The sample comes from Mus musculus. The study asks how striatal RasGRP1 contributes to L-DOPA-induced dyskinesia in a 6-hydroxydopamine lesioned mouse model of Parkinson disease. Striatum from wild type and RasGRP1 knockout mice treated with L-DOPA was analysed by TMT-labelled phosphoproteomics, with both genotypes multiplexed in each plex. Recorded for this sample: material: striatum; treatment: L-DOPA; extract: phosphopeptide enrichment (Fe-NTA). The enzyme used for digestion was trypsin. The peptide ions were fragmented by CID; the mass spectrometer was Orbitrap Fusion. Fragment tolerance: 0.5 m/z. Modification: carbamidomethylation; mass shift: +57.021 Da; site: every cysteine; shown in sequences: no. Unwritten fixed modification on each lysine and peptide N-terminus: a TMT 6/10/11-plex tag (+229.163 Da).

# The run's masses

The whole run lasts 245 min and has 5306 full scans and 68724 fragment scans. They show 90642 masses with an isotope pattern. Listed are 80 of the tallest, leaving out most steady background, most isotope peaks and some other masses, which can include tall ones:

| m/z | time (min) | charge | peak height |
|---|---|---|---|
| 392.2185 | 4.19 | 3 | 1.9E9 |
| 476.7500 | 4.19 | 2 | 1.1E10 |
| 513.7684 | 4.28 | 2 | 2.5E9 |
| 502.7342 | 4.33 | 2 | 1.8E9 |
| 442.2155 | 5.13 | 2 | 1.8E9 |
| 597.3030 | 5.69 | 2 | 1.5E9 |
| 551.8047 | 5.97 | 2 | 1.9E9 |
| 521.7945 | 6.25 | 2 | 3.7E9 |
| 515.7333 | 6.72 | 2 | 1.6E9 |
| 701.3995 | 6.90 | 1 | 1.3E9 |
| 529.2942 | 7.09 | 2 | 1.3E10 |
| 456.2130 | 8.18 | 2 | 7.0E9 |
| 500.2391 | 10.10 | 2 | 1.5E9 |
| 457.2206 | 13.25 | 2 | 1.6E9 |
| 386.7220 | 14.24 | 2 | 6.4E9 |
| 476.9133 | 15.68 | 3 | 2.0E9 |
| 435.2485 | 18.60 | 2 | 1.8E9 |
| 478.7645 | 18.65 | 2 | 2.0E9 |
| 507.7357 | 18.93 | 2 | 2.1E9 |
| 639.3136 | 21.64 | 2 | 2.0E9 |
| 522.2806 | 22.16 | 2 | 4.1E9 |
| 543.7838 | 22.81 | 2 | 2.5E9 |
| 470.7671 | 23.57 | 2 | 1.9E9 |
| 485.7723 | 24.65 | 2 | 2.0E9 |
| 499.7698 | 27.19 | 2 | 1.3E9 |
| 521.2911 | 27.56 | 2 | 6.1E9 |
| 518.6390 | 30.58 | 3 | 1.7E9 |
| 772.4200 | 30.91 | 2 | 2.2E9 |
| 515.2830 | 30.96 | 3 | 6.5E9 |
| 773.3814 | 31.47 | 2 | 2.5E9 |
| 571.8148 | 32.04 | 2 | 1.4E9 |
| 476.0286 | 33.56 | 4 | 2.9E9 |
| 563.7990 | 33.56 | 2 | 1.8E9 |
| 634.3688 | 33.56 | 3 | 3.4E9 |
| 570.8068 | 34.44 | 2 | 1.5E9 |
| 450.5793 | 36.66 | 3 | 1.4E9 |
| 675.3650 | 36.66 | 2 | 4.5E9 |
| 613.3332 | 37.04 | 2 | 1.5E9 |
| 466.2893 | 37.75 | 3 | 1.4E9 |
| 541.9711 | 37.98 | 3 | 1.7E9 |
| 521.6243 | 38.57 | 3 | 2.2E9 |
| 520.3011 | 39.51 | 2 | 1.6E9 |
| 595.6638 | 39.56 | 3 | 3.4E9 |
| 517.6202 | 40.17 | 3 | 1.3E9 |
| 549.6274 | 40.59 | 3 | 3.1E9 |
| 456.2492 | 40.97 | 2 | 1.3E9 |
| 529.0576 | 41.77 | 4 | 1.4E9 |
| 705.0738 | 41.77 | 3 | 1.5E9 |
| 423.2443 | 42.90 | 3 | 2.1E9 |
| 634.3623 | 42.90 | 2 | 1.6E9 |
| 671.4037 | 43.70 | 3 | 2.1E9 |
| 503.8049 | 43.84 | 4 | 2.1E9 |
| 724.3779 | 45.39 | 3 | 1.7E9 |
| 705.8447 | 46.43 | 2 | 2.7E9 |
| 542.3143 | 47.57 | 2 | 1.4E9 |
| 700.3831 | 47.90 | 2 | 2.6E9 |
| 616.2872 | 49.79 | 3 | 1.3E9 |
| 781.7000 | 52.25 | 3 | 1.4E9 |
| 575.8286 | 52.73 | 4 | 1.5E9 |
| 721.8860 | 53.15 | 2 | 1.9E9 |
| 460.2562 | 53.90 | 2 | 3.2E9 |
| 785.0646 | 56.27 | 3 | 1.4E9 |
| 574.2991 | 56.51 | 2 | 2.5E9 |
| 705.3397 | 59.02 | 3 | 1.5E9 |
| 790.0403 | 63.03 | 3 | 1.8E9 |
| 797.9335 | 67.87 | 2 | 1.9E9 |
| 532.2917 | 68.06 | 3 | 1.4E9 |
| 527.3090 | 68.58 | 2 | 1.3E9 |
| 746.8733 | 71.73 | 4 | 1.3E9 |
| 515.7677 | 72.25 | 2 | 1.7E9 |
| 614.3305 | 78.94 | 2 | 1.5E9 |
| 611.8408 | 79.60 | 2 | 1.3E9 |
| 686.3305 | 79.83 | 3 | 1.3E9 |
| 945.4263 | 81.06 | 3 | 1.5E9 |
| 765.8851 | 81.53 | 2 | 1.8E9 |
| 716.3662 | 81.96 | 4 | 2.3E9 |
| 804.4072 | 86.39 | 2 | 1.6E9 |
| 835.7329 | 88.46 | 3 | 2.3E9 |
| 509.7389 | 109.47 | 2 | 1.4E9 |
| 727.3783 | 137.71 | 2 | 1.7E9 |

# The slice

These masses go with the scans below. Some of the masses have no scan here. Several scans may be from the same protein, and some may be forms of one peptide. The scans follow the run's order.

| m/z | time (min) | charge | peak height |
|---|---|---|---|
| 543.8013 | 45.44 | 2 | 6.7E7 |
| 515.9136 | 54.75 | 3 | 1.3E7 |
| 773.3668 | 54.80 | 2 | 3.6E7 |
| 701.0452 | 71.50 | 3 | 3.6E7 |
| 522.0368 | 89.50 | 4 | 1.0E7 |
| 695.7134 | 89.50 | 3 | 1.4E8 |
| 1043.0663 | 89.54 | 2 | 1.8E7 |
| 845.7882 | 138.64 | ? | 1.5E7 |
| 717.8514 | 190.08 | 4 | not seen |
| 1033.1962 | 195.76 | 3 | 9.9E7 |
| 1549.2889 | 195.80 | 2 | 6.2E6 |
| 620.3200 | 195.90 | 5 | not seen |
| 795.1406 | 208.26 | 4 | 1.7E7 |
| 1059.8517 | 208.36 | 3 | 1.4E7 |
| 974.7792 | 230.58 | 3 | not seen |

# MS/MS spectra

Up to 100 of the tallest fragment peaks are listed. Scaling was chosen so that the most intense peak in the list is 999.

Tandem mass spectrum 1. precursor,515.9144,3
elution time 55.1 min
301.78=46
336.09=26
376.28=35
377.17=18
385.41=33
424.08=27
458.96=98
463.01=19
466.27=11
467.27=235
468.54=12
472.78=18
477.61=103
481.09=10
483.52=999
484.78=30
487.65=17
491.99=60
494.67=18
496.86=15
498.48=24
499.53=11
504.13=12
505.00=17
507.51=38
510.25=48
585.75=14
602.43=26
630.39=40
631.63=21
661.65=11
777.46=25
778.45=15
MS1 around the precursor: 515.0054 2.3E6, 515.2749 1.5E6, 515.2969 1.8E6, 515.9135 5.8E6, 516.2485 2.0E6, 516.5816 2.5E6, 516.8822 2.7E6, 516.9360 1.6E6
Match: EDGVM(ox)S(ph)PEK
Match probability: 98%
Next best: nothing close
Protein: Reticulon-4 (Rtn4, Q99P72)
Marked peaks: y1+ at 376.28, y3+ at 602.43, y3++ at 301.78, y4++ at 385.41, y5++ at 458.96, b4+ at 630.39, b5+ at 777.46, precursor-H3PO4+++ at 483.52, b5+ isotope at 778.45

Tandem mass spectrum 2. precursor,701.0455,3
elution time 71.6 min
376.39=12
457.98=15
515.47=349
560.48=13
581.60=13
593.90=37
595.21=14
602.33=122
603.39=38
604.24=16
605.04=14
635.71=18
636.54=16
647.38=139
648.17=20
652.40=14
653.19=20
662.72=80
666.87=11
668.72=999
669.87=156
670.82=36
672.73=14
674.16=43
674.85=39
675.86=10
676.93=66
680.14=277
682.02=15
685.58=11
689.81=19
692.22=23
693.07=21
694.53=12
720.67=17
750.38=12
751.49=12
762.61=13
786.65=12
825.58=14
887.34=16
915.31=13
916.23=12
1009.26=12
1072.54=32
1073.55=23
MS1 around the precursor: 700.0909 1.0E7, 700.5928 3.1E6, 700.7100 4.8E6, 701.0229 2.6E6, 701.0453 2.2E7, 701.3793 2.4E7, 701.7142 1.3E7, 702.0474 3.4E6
Match: VVKEDGVM(ox)S(ph)PEK
Match probability: 99%
Next best: nothing close
Protein: Reticulon-4 (Rtn4, Q99P72)
Marked peaks: y3+ at 602.33, y7+ at 1072.54, b5++ at 515.47, precursor-H3PO4+++ at 668.72, y3+ isotope at 603.39, y7+ isotope at 1073.55

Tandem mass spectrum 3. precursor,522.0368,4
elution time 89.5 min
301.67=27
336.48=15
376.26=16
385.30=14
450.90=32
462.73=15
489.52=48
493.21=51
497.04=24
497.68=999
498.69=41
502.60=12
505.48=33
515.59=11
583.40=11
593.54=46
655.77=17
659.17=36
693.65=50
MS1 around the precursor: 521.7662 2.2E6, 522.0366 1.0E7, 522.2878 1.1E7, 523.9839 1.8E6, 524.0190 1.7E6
Match: VVKEDGVMS(ph)PEK
Match probability: 99%
Next best: nothing close
Protein: Reticulon-4 (Rtn4, Q99P72)
Marked peaks: y2+ at 505.48, y3++ at 301.67, y5++ at 450.90, b7++ at 593.54, b8++ at 659.17, b9-H3PO4++ at 693.65, precursor-H3PO4++++ at 497.68

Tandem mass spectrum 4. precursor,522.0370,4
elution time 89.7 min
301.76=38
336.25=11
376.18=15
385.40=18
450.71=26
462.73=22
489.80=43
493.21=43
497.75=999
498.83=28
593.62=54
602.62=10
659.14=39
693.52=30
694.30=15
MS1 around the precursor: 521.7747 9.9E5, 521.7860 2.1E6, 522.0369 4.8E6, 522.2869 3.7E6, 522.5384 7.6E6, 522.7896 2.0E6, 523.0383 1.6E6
The same precursor as scan 3 and at about the same time. Recurring here: that scan's b7++, b8++, y3++ and y5++.
Match: VVKEDGVMS(ph)PEK
Match probability: 90%
Next best: nothing close
Protein: Reticulon-4 (Rtn4, Q99P72)
Marked peaks: y3++ at 301.76, y5++ at 450.71, b7++ at 593.62, b8++ at 659.14, b9-H3PO4++ at 693.52, precursor-H3PO4++++ at 497.75

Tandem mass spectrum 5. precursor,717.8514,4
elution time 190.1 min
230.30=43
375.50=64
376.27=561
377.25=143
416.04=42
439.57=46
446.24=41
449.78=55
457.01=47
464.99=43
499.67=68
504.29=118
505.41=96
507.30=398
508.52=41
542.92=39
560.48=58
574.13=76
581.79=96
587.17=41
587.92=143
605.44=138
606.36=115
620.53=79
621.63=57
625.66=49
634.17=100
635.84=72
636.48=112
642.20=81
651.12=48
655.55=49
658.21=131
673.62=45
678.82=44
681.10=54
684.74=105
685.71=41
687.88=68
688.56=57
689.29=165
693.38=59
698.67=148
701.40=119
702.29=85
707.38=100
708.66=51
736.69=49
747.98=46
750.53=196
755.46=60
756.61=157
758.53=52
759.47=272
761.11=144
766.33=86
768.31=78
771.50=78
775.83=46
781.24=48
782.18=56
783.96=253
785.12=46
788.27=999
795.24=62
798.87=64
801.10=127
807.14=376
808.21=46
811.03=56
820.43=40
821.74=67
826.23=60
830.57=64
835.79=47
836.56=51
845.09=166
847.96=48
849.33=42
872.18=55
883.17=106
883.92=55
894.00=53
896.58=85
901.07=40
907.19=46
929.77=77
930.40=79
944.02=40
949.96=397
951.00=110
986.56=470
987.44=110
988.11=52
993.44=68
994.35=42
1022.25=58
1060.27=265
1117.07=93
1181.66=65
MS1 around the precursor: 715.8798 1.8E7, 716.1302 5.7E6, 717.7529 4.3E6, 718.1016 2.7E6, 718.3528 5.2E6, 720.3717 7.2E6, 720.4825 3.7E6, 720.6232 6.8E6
Match: EDGVMS(ph)PEKTMDIFNEMK
Match probability: 98%
Next best: nothing close
Protein: Reticulon-4 (Rtn4, Q99P72)
Marked peaks: y1+ at 376.27, y2+ at 507.30, y3+ at 636.48, y4+ at 750.53, b9++ at 756.61, b10++ at 807.14, b13++ at 986.56, b14++ at 1060.27, b15++ at 1117.07, b9-H3PO4++ at 707.38, a2+ at 446.24, y1+ isotope at 377.25

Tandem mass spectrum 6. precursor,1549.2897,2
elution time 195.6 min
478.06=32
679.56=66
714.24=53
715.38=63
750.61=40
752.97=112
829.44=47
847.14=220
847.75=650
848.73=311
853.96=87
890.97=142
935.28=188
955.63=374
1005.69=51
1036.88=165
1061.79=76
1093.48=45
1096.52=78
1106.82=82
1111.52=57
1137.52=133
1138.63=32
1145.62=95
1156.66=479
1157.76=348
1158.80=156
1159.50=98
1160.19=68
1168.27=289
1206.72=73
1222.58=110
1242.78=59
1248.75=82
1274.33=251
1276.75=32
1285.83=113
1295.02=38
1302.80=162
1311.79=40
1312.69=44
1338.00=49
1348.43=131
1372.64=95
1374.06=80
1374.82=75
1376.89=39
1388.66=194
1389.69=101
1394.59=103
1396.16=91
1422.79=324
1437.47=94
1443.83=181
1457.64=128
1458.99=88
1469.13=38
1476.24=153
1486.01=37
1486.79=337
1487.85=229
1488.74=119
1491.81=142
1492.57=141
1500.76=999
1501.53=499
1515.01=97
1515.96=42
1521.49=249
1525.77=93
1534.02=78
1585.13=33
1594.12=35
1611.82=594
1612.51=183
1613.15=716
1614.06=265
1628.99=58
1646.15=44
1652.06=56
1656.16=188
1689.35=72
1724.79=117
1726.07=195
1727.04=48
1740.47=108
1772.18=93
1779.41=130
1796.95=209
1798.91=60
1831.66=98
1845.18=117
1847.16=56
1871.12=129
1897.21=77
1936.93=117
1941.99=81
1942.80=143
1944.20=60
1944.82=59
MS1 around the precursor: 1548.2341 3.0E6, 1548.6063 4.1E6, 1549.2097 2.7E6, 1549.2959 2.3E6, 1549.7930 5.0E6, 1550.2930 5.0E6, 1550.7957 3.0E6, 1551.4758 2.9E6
Match: GS(ph)GSVDETLFALPAASEPVIPSSAEK
Match probability: 45%
Next best: GSGS(ph)VDETLFALPAASEPVIPSSAEK, probability 40%; other, probability 15%
Protein: Reticulon-4 (Rtn4, Q99P72)
Marked peaks for the leading candidate: y5+ at 750.61, y6+ at 847.75, y9+ at 1156.66, y10+ at 1285.83, y11+ at 1372.64, y12+ at 1443.83, y13+ at 1515.01, y14+ at 1611.82, y15+ at 1724.79, b10+ at 1302.80, b12+ at 1486.79, b15+ at 1726.07, b17+ at 1941.99, y6-H2O+ at 829.44, b6-H3PO4+ at 714.24, b9-H2O+ at 1137.52, b12-H3PO4+ at 1388.66, b13-H3PO4+ at 1486.01, precursor-H3PO4++ at 1500.76, y6+ isotope at 848.73, y9+ isotope at 1157.76, b12-H3PO4+ isotope at 1389.69, b12+ isotope at 1487.85, y13+ isotope at 1515.96, b15+ isotope at 1727.04

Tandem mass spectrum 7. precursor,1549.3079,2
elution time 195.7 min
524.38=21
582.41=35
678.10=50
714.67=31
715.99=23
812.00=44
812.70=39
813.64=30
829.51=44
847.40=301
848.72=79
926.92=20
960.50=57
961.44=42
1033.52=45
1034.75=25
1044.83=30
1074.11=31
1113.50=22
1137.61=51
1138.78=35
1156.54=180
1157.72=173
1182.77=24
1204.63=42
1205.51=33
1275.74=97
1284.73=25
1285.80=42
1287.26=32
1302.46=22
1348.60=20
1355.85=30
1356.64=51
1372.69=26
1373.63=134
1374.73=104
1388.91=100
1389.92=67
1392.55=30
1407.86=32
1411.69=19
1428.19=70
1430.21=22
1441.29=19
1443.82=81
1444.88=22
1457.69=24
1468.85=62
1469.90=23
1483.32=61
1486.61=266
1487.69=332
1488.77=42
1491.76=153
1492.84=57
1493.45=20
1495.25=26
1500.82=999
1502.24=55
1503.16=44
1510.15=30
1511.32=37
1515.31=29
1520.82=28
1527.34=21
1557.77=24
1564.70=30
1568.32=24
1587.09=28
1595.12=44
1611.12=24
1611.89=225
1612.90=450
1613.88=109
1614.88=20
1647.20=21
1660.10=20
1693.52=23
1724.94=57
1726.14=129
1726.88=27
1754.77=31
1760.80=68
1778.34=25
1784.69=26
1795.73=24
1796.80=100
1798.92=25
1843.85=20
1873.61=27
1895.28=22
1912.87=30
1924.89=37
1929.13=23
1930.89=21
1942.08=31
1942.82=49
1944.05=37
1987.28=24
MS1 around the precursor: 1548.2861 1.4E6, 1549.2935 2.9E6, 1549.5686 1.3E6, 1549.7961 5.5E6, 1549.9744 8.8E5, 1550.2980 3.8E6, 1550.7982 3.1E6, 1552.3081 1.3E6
Match: GSGS(ph)VDETLFALPAASEPVIPSSAEK
Match probability: 45%
Next best: GS(ph)GSVDETLFALPAASEPVIPSSAEK, probability 40%; other, probability 15%
Protein: Reticulon-4 (Rtn4, Q99P72)
Marked peaks for the leading candidate: y6+ at 847.40, y7+ at 960.50, y9+ at 1156.54, y10+ at 1285.80, y11+ at 1372.69, y12+ at 1443.82, y14+ at 1611.89, y15+ at 1724.94, b10+ at 1302.46, b11+ at 1373.63, b12+ at 1486.61, y6-H2O+ at 829.51, b9-H2O+ at 1137.61, b10-H3PO4+ at 1204.63, b11-H3PO4+ at 1275.74, b17-H3PO4+ at 1843.85, y7+ isotope at 961.44, b9-H2O+ isotope at 1138.78, b10-H3PO4+ isotope at 1205.51, b11+ isotope at 1374.73, y12+ isotope at 1444.88

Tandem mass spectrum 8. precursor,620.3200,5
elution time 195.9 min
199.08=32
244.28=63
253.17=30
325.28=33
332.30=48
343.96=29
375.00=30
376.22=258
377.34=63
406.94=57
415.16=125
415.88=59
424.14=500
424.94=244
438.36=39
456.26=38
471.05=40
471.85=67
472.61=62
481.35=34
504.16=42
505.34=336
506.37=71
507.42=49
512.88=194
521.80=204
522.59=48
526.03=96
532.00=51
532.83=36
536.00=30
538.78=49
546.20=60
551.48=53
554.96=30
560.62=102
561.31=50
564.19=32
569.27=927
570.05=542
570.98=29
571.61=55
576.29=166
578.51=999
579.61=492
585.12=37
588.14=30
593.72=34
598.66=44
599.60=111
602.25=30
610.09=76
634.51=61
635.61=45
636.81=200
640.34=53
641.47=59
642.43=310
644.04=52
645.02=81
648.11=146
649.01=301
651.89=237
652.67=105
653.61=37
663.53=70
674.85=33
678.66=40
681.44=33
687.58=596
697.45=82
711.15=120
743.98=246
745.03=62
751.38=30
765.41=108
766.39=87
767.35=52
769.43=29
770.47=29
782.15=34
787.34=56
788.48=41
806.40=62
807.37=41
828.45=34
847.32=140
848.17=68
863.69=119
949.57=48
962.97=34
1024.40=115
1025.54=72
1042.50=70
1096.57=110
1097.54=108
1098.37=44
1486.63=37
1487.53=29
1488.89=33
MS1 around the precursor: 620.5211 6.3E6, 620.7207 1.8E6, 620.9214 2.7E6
Match: GS(ph)GSVDETLFALPAASEPVIPSSAEK
Match probability: 50%
Next best: GSGS(ph)VDETLFALPAASEPVIPSSAEK, probability 40%
Protein: Reticulon-4 (Rtn4, Q99P72)
Marked peaks for the leading candidate: y1+ at 376.22, y2+ at 505.34, y3+ at 576.29, y4+ at 663.53, y6+ at 847.32, y6++ at 424.14, y14++ at 806.40, b5+ at 697.45, b10++ at 651.89, b12+ at 1486.63, b8-H2O+ at 1024.40, b9++ or y9++ at 578.51, y1+ isotope at 377.34, y2+ isotope at 506.37, y6+ isotope at 848.17, b8-H2O+ isotope at 1025.54, b12+ isotope at 1487.53

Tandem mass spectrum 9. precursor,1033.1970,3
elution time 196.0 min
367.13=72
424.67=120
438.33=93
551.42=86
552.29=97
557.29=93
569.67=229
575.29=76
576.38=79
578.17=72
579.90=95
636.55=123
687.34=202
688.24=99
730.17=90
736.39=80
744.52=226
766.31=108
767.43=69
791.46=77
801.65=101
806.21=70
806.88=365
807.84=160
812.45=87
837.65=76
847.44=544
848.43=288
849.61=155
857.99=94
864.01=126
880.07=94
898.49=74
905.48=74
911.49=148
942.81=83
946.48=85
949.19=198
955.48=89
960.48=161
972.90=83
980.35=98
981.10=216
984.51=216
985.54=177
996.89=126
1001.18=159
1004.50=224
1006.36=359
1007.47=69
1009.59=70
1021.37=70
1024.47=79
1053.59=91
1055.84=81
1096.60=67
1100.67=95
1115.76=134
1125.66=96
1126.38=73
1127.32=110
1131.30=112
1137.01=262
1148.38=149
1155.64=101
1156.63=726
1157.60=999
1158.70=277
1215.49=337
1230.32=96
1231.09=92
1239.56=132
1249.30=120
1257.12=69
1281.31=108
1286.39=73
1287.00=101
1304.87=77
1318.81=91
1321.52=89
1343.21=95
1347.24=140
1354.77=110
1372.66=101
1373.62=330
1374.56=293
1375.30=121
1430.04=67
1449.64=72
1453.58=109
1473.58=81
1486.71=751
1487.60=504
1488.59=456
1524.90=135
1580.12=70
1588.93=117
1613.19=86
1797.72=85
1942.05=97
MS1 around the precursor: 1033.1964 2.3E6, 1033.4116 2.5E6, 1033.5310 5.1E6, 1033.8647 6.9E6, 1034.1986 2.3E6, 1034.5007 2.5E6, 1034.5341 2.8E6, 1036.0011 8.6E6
Match: GSGS(ph)VDETLFALPAASEPVIPSSAEK
Match probability: 45%
Next best: GS(ph)GSVDETLFALPAASEPVIPSSAEK, probability 45%
Protein: Reticulon-4 (Rtn4, Q99P72)
Marked peaks for the leading candidate: y3+ at 576.38, y6+ at 847.44, y7+ at 960.48, y9+ at 1156.63, y11+ at 1372.66, y14++ at 806.88, b6+ at 812.45, b11+ at 1373.62, b12+ at 1486.71, b20++ at 1126.38, b8-H2O+ at 1024.47, b16-H3PO4++ at 857.99, b21-H3PO4++ at 1125.66, b11++ or y11++ at 687.34, y6+ isotope at 848.43, b11+ isotope at 1374.56, b12+ isotope at 1487.60

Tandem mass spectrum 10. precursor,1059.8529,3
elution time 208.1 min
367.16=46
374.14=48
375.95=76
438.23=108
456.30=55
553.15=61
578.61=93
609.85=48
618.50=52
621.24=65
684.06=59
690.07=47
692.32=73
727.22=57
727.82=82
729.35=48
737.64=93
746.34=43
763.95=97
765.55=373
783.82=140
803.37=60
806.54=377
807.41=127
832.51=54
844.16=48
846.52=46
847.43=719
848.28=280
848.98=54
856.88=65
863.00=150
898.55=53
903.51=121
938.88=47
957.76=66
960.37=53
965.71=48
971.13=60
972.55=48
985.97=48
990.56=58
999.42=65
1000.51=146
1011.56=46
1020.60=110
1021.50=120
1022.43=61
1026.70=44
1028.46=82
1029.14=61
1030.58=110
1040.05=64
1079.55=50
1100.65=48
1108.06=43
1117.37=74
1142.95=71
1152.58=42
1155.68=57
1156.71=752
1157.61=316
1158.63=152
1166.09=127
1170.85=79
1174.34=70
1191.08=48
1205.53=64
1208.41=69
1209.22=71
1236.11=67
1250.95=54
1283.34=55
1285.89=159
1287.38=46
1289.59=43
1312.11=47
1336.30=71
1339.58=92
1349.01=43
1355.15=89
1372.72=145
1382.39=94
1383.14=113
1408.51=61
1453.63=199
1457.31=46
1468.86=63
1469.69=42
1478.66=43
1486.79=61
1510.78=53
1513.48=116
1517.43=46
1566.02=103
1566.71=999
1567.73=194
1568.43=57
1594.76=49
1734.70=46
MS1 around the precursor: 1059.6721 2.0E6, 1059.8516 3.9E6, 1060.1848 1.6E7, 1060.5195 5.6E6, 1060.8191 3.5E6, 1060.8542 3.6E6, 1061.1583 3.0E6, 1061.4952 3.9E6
Match: GS(ph)GS(ph)VDETLFALPAASEPVIPSSAEK
Match probability: 50%
Next best: GSGS(ph)VDET(ph)LFALPAASEPVIPSSAEK, probability 40%; GS(ph)GSVDET(ph)LFALPAASEPVIPSSAEK, probability 10%
Protein: Reticulon-4 (Rtn4, Q99P72)
Marked peaks for the leading candidate: y6+ at 847.43, y9+ at 1156.71, y10+ at 1285.89, y11+ at 1372.72, y14++ at 806.54, y15++ at 863.00, y18++ at 1028.46, y22++ at 1250.95, b7+ at 1021.50, b10+ at 1382.39, b11+ at 1453.63, b12+ at 1566.71, b13++ at 832.51, b14+ at 1734.70, b15++ at 903.51, b12-H3PO4+ at 1468.86, b22-H3PO4++ at 1209.22, b13-H3PO4++ or b12++ at 783.82, y6+ isotope at 848.28, b7+ isotope at 1022.43, y9+ isotope at 1157.61, b12-H3PO4+ isotope at 1469.69, b12+ isotope at 1567.73

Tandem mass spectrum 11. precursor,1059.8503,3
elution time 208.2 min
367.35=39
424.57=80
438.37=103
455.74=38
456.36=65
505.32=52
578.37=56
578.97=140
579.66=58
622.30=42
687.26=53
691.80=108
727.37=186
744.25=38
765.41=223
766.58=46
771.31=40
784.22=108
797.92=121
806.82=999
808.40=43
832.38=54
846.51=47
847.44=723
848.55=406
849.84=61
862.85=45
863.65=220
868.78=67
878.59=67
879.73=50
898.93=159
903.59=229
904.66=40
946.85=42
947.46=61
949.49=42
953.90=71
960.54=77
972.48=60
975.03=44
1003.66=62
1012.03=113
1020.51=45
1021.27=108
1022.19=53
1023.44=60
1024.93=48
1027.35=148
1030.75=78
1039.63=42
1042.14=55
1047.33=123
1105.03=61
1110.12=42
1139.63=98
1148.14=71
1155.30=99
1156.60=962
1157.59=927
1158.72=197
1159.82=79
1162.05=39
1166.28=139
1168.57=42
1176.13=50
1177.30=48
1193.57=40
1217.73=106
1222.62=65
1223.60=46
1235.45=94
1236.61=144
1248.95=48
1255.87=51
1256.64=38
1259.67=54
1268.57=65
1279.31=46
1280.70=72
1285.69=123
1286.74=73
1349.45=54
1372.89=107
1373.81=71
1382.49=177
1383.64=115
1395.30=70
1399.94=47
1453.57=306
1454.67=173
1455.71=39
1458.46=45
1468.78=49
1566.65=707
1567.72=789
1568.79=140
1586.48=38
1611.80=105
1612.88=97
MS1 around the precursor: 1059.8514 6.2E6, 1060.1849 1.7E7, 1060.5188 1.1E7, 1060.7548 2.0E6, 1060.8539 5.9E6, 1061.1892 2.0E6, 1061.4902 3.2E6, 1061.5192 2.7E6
Match: GS(ph)GS(ph)VDETLFALPAASEPVIPSSAEK
Match probability: 70%
Next best: GSGS(ph)VDET(ph)LFALPAASEPVIPSSAEK, probability 10%; GS(ph)GSVDET(ph)LFALPAASEPVIPSSAEK, probability 5%
Protein: Reticulon-4 (Rtn4, Q99P72)
Marked peaks for the leading candidate: y2+ at 505.32, y6+ at 847.44, y7+ at 960.54, y9+ at 1156.60, y9++ at 578.97, y10+ at 1285.69, y11+ at 1372.89, y14+ at 1611.80, y14++ at 806.82, y16++ at 898.93, b7+ at 1021.27, b9+ at 1235.45, b10+ at 1382.49, b10++ at 691.80, b11+ at 1453.57, b11++ at 727.37, b12+ at 1566.65, b13++ at 832.38, b15++ at 903.59, b16++ at 946.85, b20++ at 1166.28, y9-NH3+ at 1139.63, y14-NH3++ or y14-H2O++ at 797.92, precursor-H3PO4+++ at 1027.35, y6+ isotope at 848.55, b7+ isotope at 1022.19, y10+ isotope at 1286.74, y11+ isotope at 1373.81, b10+ isotope at 1383.64, b11+ isotope at 1454.67, b12+ isotope at 1567.72, y14+ isotope at 1612.88

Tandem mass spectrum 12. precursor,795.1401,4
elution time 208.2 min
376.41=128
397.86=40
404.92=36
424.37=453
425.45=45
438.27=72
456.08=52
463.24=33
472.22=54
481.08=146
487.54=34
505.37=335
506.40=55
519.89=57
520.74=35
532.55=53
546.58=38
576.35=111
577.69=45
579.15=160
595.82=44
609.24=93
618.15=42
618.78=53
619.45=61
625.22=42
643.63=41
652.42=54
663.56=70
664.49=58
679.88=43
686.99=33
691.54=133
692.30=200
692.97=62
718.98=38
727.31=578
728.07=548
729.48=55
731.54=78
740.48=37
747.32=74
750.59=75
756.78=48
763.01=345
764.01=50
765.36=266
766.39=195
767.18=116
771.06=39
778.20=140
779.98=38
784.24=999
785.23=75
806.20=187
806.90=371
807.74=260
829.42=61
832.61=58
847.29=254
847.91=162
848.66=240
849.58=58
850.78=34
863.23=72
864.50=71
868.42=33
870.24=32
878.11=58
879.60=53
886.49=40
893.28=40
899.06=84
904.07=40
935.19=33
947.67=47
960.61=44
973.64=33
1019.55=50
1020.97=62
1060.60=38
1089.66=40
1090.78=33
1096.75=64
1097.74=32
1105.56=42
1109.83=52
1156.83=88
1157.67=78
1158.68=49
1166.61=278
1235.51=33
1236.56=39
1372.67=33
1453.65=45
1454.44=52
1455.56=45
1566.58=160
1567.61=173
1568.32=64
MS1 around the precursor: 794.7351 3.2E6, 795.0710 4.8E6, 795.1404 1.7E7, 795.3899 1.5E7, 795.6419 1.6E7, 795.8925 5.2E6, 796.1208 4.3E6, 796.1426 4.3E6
Match: GS(ph)GS(ph)VDETLFALPAASEPVIPSSAEK
Match probability: 65%
Next best: GSGS(ph)VDET(ph)LFALPAASEPVIPSSAEK, probability 20%; GS(ph)GSVDET(ph)LFALPAASEPVIPSSAEK, probability 15%
Protein: Reticulon-4 (Rtn4, Q99P72)
Marked peaks for the leading candidate: y1+ at 376.41, y2+ at 505.37, y3+ at 576.35, y6+ at 847.29, y6++ at 424.37, y7+ at 960.61, y7++ at 481.08, y9+ at 1156.83, y9++ at 579.15, y11+ at 1372.67, y14++ at 806.90, y15++ at 863.23, b9+ at 1235.51, b11+ at 1453.65, b11++ at 727.31, b12+ at 1566.58, b12++ at 784.24, y2+ isotope at 506.40, y9+ isotope at 1157.67, b12+ isotope at 1567.61

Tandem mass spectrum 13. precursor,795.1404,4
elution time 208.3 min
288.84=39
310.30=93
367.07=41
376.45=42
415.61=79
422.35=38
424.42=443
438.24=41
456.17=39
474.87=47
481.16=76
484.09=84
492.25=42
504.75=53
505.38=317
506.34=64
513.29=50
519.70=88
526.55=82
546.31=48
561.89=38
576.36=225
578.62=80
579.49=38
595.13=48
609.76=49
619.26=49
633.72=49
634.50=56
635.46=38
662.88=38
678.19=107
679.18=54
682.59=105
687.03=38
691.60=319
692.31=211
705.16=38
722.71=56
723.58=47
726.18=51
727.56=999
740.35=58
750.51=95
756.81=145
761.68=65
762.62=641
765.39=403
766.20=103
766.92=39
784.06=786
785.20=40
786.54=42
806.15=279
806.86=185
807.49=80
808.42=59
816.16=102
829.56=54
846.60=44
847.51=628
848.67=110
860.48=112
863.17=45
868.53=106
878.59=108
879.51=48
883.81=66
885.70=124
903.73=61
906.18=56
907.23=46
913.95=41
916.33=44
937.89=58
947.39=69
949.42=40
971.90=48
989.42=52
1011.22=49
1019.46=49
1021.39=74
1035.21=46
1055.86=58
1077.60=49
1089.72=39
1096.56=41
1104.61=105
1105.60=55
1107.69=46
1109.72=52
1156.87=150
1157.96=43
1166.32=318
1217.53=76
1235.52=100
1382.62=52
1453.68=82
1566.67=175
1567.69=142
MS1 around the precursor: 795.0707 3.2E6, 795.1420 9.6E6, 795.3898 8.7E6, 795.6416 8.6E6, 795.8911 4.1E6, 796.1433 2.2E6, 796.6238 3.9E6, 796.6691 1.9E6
Match: GS(ph)GS(ph)VDETLFALPAASEPVIPSSAEK
Match probability: 85%
Next best: GS(ph)GSVDET(ph)LFALPAASEPVIPSSAEK, probability 5%
Protein: Reticulon-4 (Rtn4, Q99P72)
Marked peaks for the leading candidate: y2+ at 505.38, y3+ at 576.36, y5+ at 750.51, y6+ at 847.51, y6++ at 424.42, y14++ at 806.86, y15++ at 863.17, b4+ at 678.19, b7+ at 1021.39, b9+ at 1235.52, b10+ at 1382.62, b11+ at 1453.68, b11++ at 727.56, b12+ at 1566.67, b20++ at 1166.32, y6-H2O+ at 829.56, b9-H2O+ at 1217.53, y9+ or b20-H2O++ at 1156.87, y2+ isotope at 506.34, b4+ isotope at 679.18, y6+ isotope at 848.67, b12+ isotope at 1567.69

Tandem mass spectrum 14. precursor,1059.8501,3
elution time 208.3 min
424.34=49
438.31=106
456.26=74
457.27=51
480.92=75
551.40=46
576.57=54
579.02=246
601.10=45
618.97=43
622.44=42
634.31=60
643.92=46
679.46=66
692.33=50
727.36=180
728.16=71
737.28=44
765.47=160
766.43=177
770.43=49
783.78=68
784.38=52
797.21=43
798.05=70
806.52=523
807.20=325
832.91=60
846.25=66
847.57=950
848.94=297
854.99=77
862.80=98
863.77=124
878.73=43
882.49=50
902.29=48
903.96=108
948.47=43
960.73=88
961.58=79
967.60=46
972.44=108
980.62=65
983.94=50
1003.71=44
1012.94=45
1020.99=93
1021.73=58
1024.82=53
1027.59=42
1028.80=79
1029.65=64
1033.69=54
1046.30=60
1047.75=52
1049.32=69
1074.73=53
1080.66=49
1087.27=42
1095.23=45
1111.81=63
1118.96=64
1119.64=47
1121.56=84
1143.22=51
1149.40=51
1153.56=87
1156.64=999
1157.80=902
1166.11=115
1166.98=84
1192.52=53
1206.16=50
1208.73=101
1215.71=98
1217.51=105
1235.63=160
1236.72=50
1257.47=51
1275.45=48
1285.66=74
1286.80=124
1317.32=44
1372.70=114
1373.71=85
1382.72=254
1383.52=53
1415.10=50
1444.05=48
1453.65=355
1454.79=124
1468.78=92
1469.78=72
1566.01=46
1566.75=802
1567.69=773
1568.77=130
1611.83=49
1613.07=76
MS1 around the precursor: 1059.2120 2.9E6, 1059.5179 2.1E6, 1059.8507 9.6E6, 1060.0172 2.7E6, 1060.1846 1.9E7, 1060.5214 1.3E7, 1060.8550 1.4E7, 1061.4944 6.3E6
The same neutral mass as scan 13, at another charge and at about the same time. Shared peaks include scan 13's b9+, b10+, b11+, b11++, b12+, y3+, y6+ and y14++.
Match: GS(ph)GS(ph)VDETLFALPAASEPVIPSSAEK
Match probability: 70%
Next best: GS(ph)GSVDET(ph)LFALPAASEPVIPSSAEK, probability 15%; GSGS(ph)VDET(ph)LFALPAASEPVIPSSAEK, probability 15%
Protein: Reticulon-4 (Rtn4, Q99P72)
Marked peaks for the leading candidate: y3+ at 576.57, y6+ at 847.57, y7+ at 960.73, y9+ at 1156.64, y9++ at 579.02, y11+ at 1372.70, y14+ at 1611.83, y14++ at 806.52, y17++ at 972.44, y18++ at 1028.80, b9+ at 1235.63, b10+ at 1382.72, b11+ at 1453.65, b11++ at 727.36, b12+ at 1566.75, b5-H3PO4+ at 679.46, b9-H2O+ at 1217.51, b12-H3PO4+ at 1468.78, y9+ isotope at 1157.80, b9+ isotope at 1236.72, y11+ isotope at 1373.71, b10+ isotope at 1383.52, b11+ isotope at 1454.79, b12-H3PO4+ isotope at 1469.78, b12+ isotope at 1567.69

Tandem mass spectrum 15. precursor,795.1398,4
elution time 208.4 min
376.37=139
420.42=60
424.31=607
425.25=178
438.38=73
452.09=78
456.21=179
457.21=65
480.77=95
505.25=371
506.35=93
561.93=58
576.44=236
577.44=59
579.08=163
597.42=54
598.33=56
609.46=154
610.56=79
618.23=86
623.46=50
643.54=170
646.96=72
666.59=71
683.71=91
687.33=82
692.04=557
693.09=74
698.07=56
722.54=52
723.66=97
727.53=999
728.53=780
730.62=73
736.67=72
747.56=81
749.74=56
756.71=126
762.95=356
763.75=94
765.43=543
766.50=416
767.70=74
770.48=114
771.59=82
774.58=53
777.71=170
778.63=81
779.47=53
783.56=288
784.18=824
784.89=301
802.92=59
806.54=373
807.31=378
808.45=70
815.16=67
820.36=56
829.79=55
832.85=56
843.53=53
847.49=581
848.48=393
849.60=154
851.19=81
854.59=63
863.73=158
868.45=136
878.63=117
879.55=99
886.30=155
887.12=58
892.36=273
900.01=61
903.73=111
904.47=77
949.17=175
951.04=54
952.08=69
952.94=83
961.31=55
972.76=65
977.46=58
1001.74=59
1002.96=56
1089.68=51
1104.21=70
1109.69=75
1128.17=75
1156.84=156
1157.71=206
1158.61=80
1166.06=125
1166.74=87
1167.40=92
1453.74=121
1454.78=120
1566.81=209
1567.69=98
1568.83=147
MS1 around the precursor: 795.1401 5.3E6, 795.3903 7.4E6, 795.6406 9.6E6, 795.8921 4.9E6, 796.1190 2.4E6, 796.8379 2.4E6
Same precursor as scan 13 and at about the same time. Recurring here: that scan's b11+, b11++, b12+, y2+, y3+, y6+, y6++ and y14++.
Match: GS(ph)GS(ph)VDETLFALPAASEPVIPSSAEK
Match probability: 60%
Next best: GSGS(ph)VDET(ph)LFALPAASEPVIPSSAEK, probability 20%; GS(ph)GSVDET(ph)LFALPAASEPVIPSSAEK, probability 20%
Protein: Reticulon-4 (Rtn4, Q99P72)
Marked peaks for the leading candidate: y1+ at 376.37, y2+ at 505.25, y3+ at 576.44, y6+ at 847.49, y6++ at 424.31, y7++ at 480.77, y9+ at 1156.84, y9++ at 579.08, y10++ at 643.54, y12++ at 722.54, y14++ at 806.54, b6+ at 892.36, b10++ at 692.04, b11+ at 1453.74, b11++ at 727.53, b12+ at 1566.81, b15++ at 903.73, b19++ at 1109.69, b13-H3PO4++ at 783.56, b20++ or b21-H3PO4++ at 1166.06, y2+ isotope at 506.35, y3+ isotope at 577.44, y6+ isotope at 848.48, b11+ isotope at 1454.78, b12+ isotope at 1567.69

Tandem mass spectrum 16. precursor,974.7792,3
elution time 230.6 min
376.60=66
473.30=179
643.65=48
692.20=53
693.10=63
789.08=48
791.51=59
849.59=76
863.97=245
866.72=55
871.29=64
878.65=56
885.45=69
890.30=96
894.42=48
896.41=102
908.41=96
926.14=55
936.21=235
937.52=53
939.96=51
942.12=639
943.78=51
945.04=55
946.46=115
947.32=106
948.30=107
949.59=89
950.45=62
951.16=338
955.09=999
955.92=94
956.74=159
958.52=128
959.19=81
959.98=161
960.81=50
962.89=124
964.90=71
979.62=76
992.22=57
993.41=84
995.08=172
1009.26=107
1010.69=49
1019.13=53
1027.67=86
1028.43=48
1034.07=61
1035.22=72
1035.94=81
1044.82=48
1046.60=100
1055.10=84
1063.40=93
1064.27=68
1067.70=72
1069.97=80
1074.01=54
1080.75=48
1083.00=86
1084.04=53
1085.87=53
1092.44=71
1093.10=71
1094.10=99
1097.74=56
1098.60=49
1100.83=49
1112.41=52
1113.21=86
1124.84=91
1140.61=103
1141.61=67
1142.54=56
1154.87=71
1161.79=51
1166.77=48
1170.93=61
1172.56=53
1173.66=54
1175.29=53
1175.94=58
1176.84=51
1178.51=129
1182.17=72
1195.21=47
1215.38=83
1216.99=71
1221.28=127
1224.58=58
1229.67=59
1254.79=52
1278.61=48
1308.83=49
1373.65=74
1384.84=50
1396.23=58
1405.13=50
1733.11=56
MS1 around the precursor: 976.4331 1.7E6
Match: ESAEFSVLEYSEMGSSFN(deam)GS(ph)PK isolated at M+1
Match probability: 75%
Next best: other, probability 25%
Protein: Reticulon-4 (Rtn4, Q99P72), if the peptide is right
Marked peaks: y2+ at 473.30, y6+ at 959.19, b7+ at 979.62, b10+ at 1384.84, b18++ at 1113.21, y7-H3PO4+ at 948.30, y9-H2O+ at 1172.56, y15-H2O++ at 962.89, b21-H3PO4++ at 1224.58, y7+ or b17-H2O++ at 1046.60, precursor-H3PO4+++ at 942.12

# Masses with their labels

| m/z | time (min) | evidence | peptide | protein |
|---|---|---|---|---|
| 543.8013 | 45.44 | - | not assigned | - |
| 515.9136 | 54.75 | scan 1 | EDGVM(ox)S(ph)PEK | Rtn4 |
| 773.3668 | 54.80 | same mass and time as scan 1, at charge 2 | EDGVM(ox)S(ph)PEK | Rtn4 |
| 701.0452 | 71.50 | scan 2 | VVKEDGVM(ox)S(ph)PEK | Rtn4 |
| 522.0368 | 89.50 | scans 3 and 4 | VVKEDGVMS(ph)PEK | Rtn4 |
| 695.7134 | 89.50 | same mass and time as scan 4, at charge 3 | VVKEDGVMS(ph)PEK | Rtn4 |
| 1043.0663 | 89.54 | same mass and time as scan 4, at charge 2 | VVKEDGVMS(ph)PEK | Rtn4 |
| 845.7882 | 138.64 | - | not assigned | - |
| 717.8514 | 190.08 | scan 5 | EDGVMS(ph)PEKTMDIFNEMK | Rtn4 |
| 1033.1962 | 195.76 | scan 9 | GSGS(ph)VDETLFALPAASEPVIPSSAEK (site uncertain) | Rtn4 |
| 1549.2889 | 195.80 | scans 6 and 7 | GS(ph)GSVDETLFALPAASEPVIPSSAEK (site uncertain) | Rtn4 |
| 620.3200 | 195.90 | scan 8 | GS(ph)GSVDETLFALPAASEPVIPSSAEK (site uncertain) | Rtn4 |
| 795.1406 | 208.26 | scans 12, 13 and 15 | GS(ph)GS(ph)VDETLFALPAASEPVIPSSAEK (site uncertain) | Rtn4 |
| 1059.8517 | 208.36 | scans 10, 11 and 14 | GS(ph)GS(ph)VDETLFALPAASEPVIPSSAEK (site uncertain) | Rtn4 |
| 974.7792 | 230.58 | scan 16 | ESAEFSVLEYSEMGSSFN(deam)GS(ph)PK isolated at M+1 (uncertain) | Rtn4, if the peptide is right |

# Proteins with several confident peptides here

- Scans 1, 2, 3, 4, 5, 6, 7, 8, 9, 10, 11, 12, 13, 14 and 15: 4 peptides of Reticulon-4 (Rtn4, Q99P72). These scans cover residues 164-189 and 336-356 of its 1162 residues. Scan 16 may belong here too.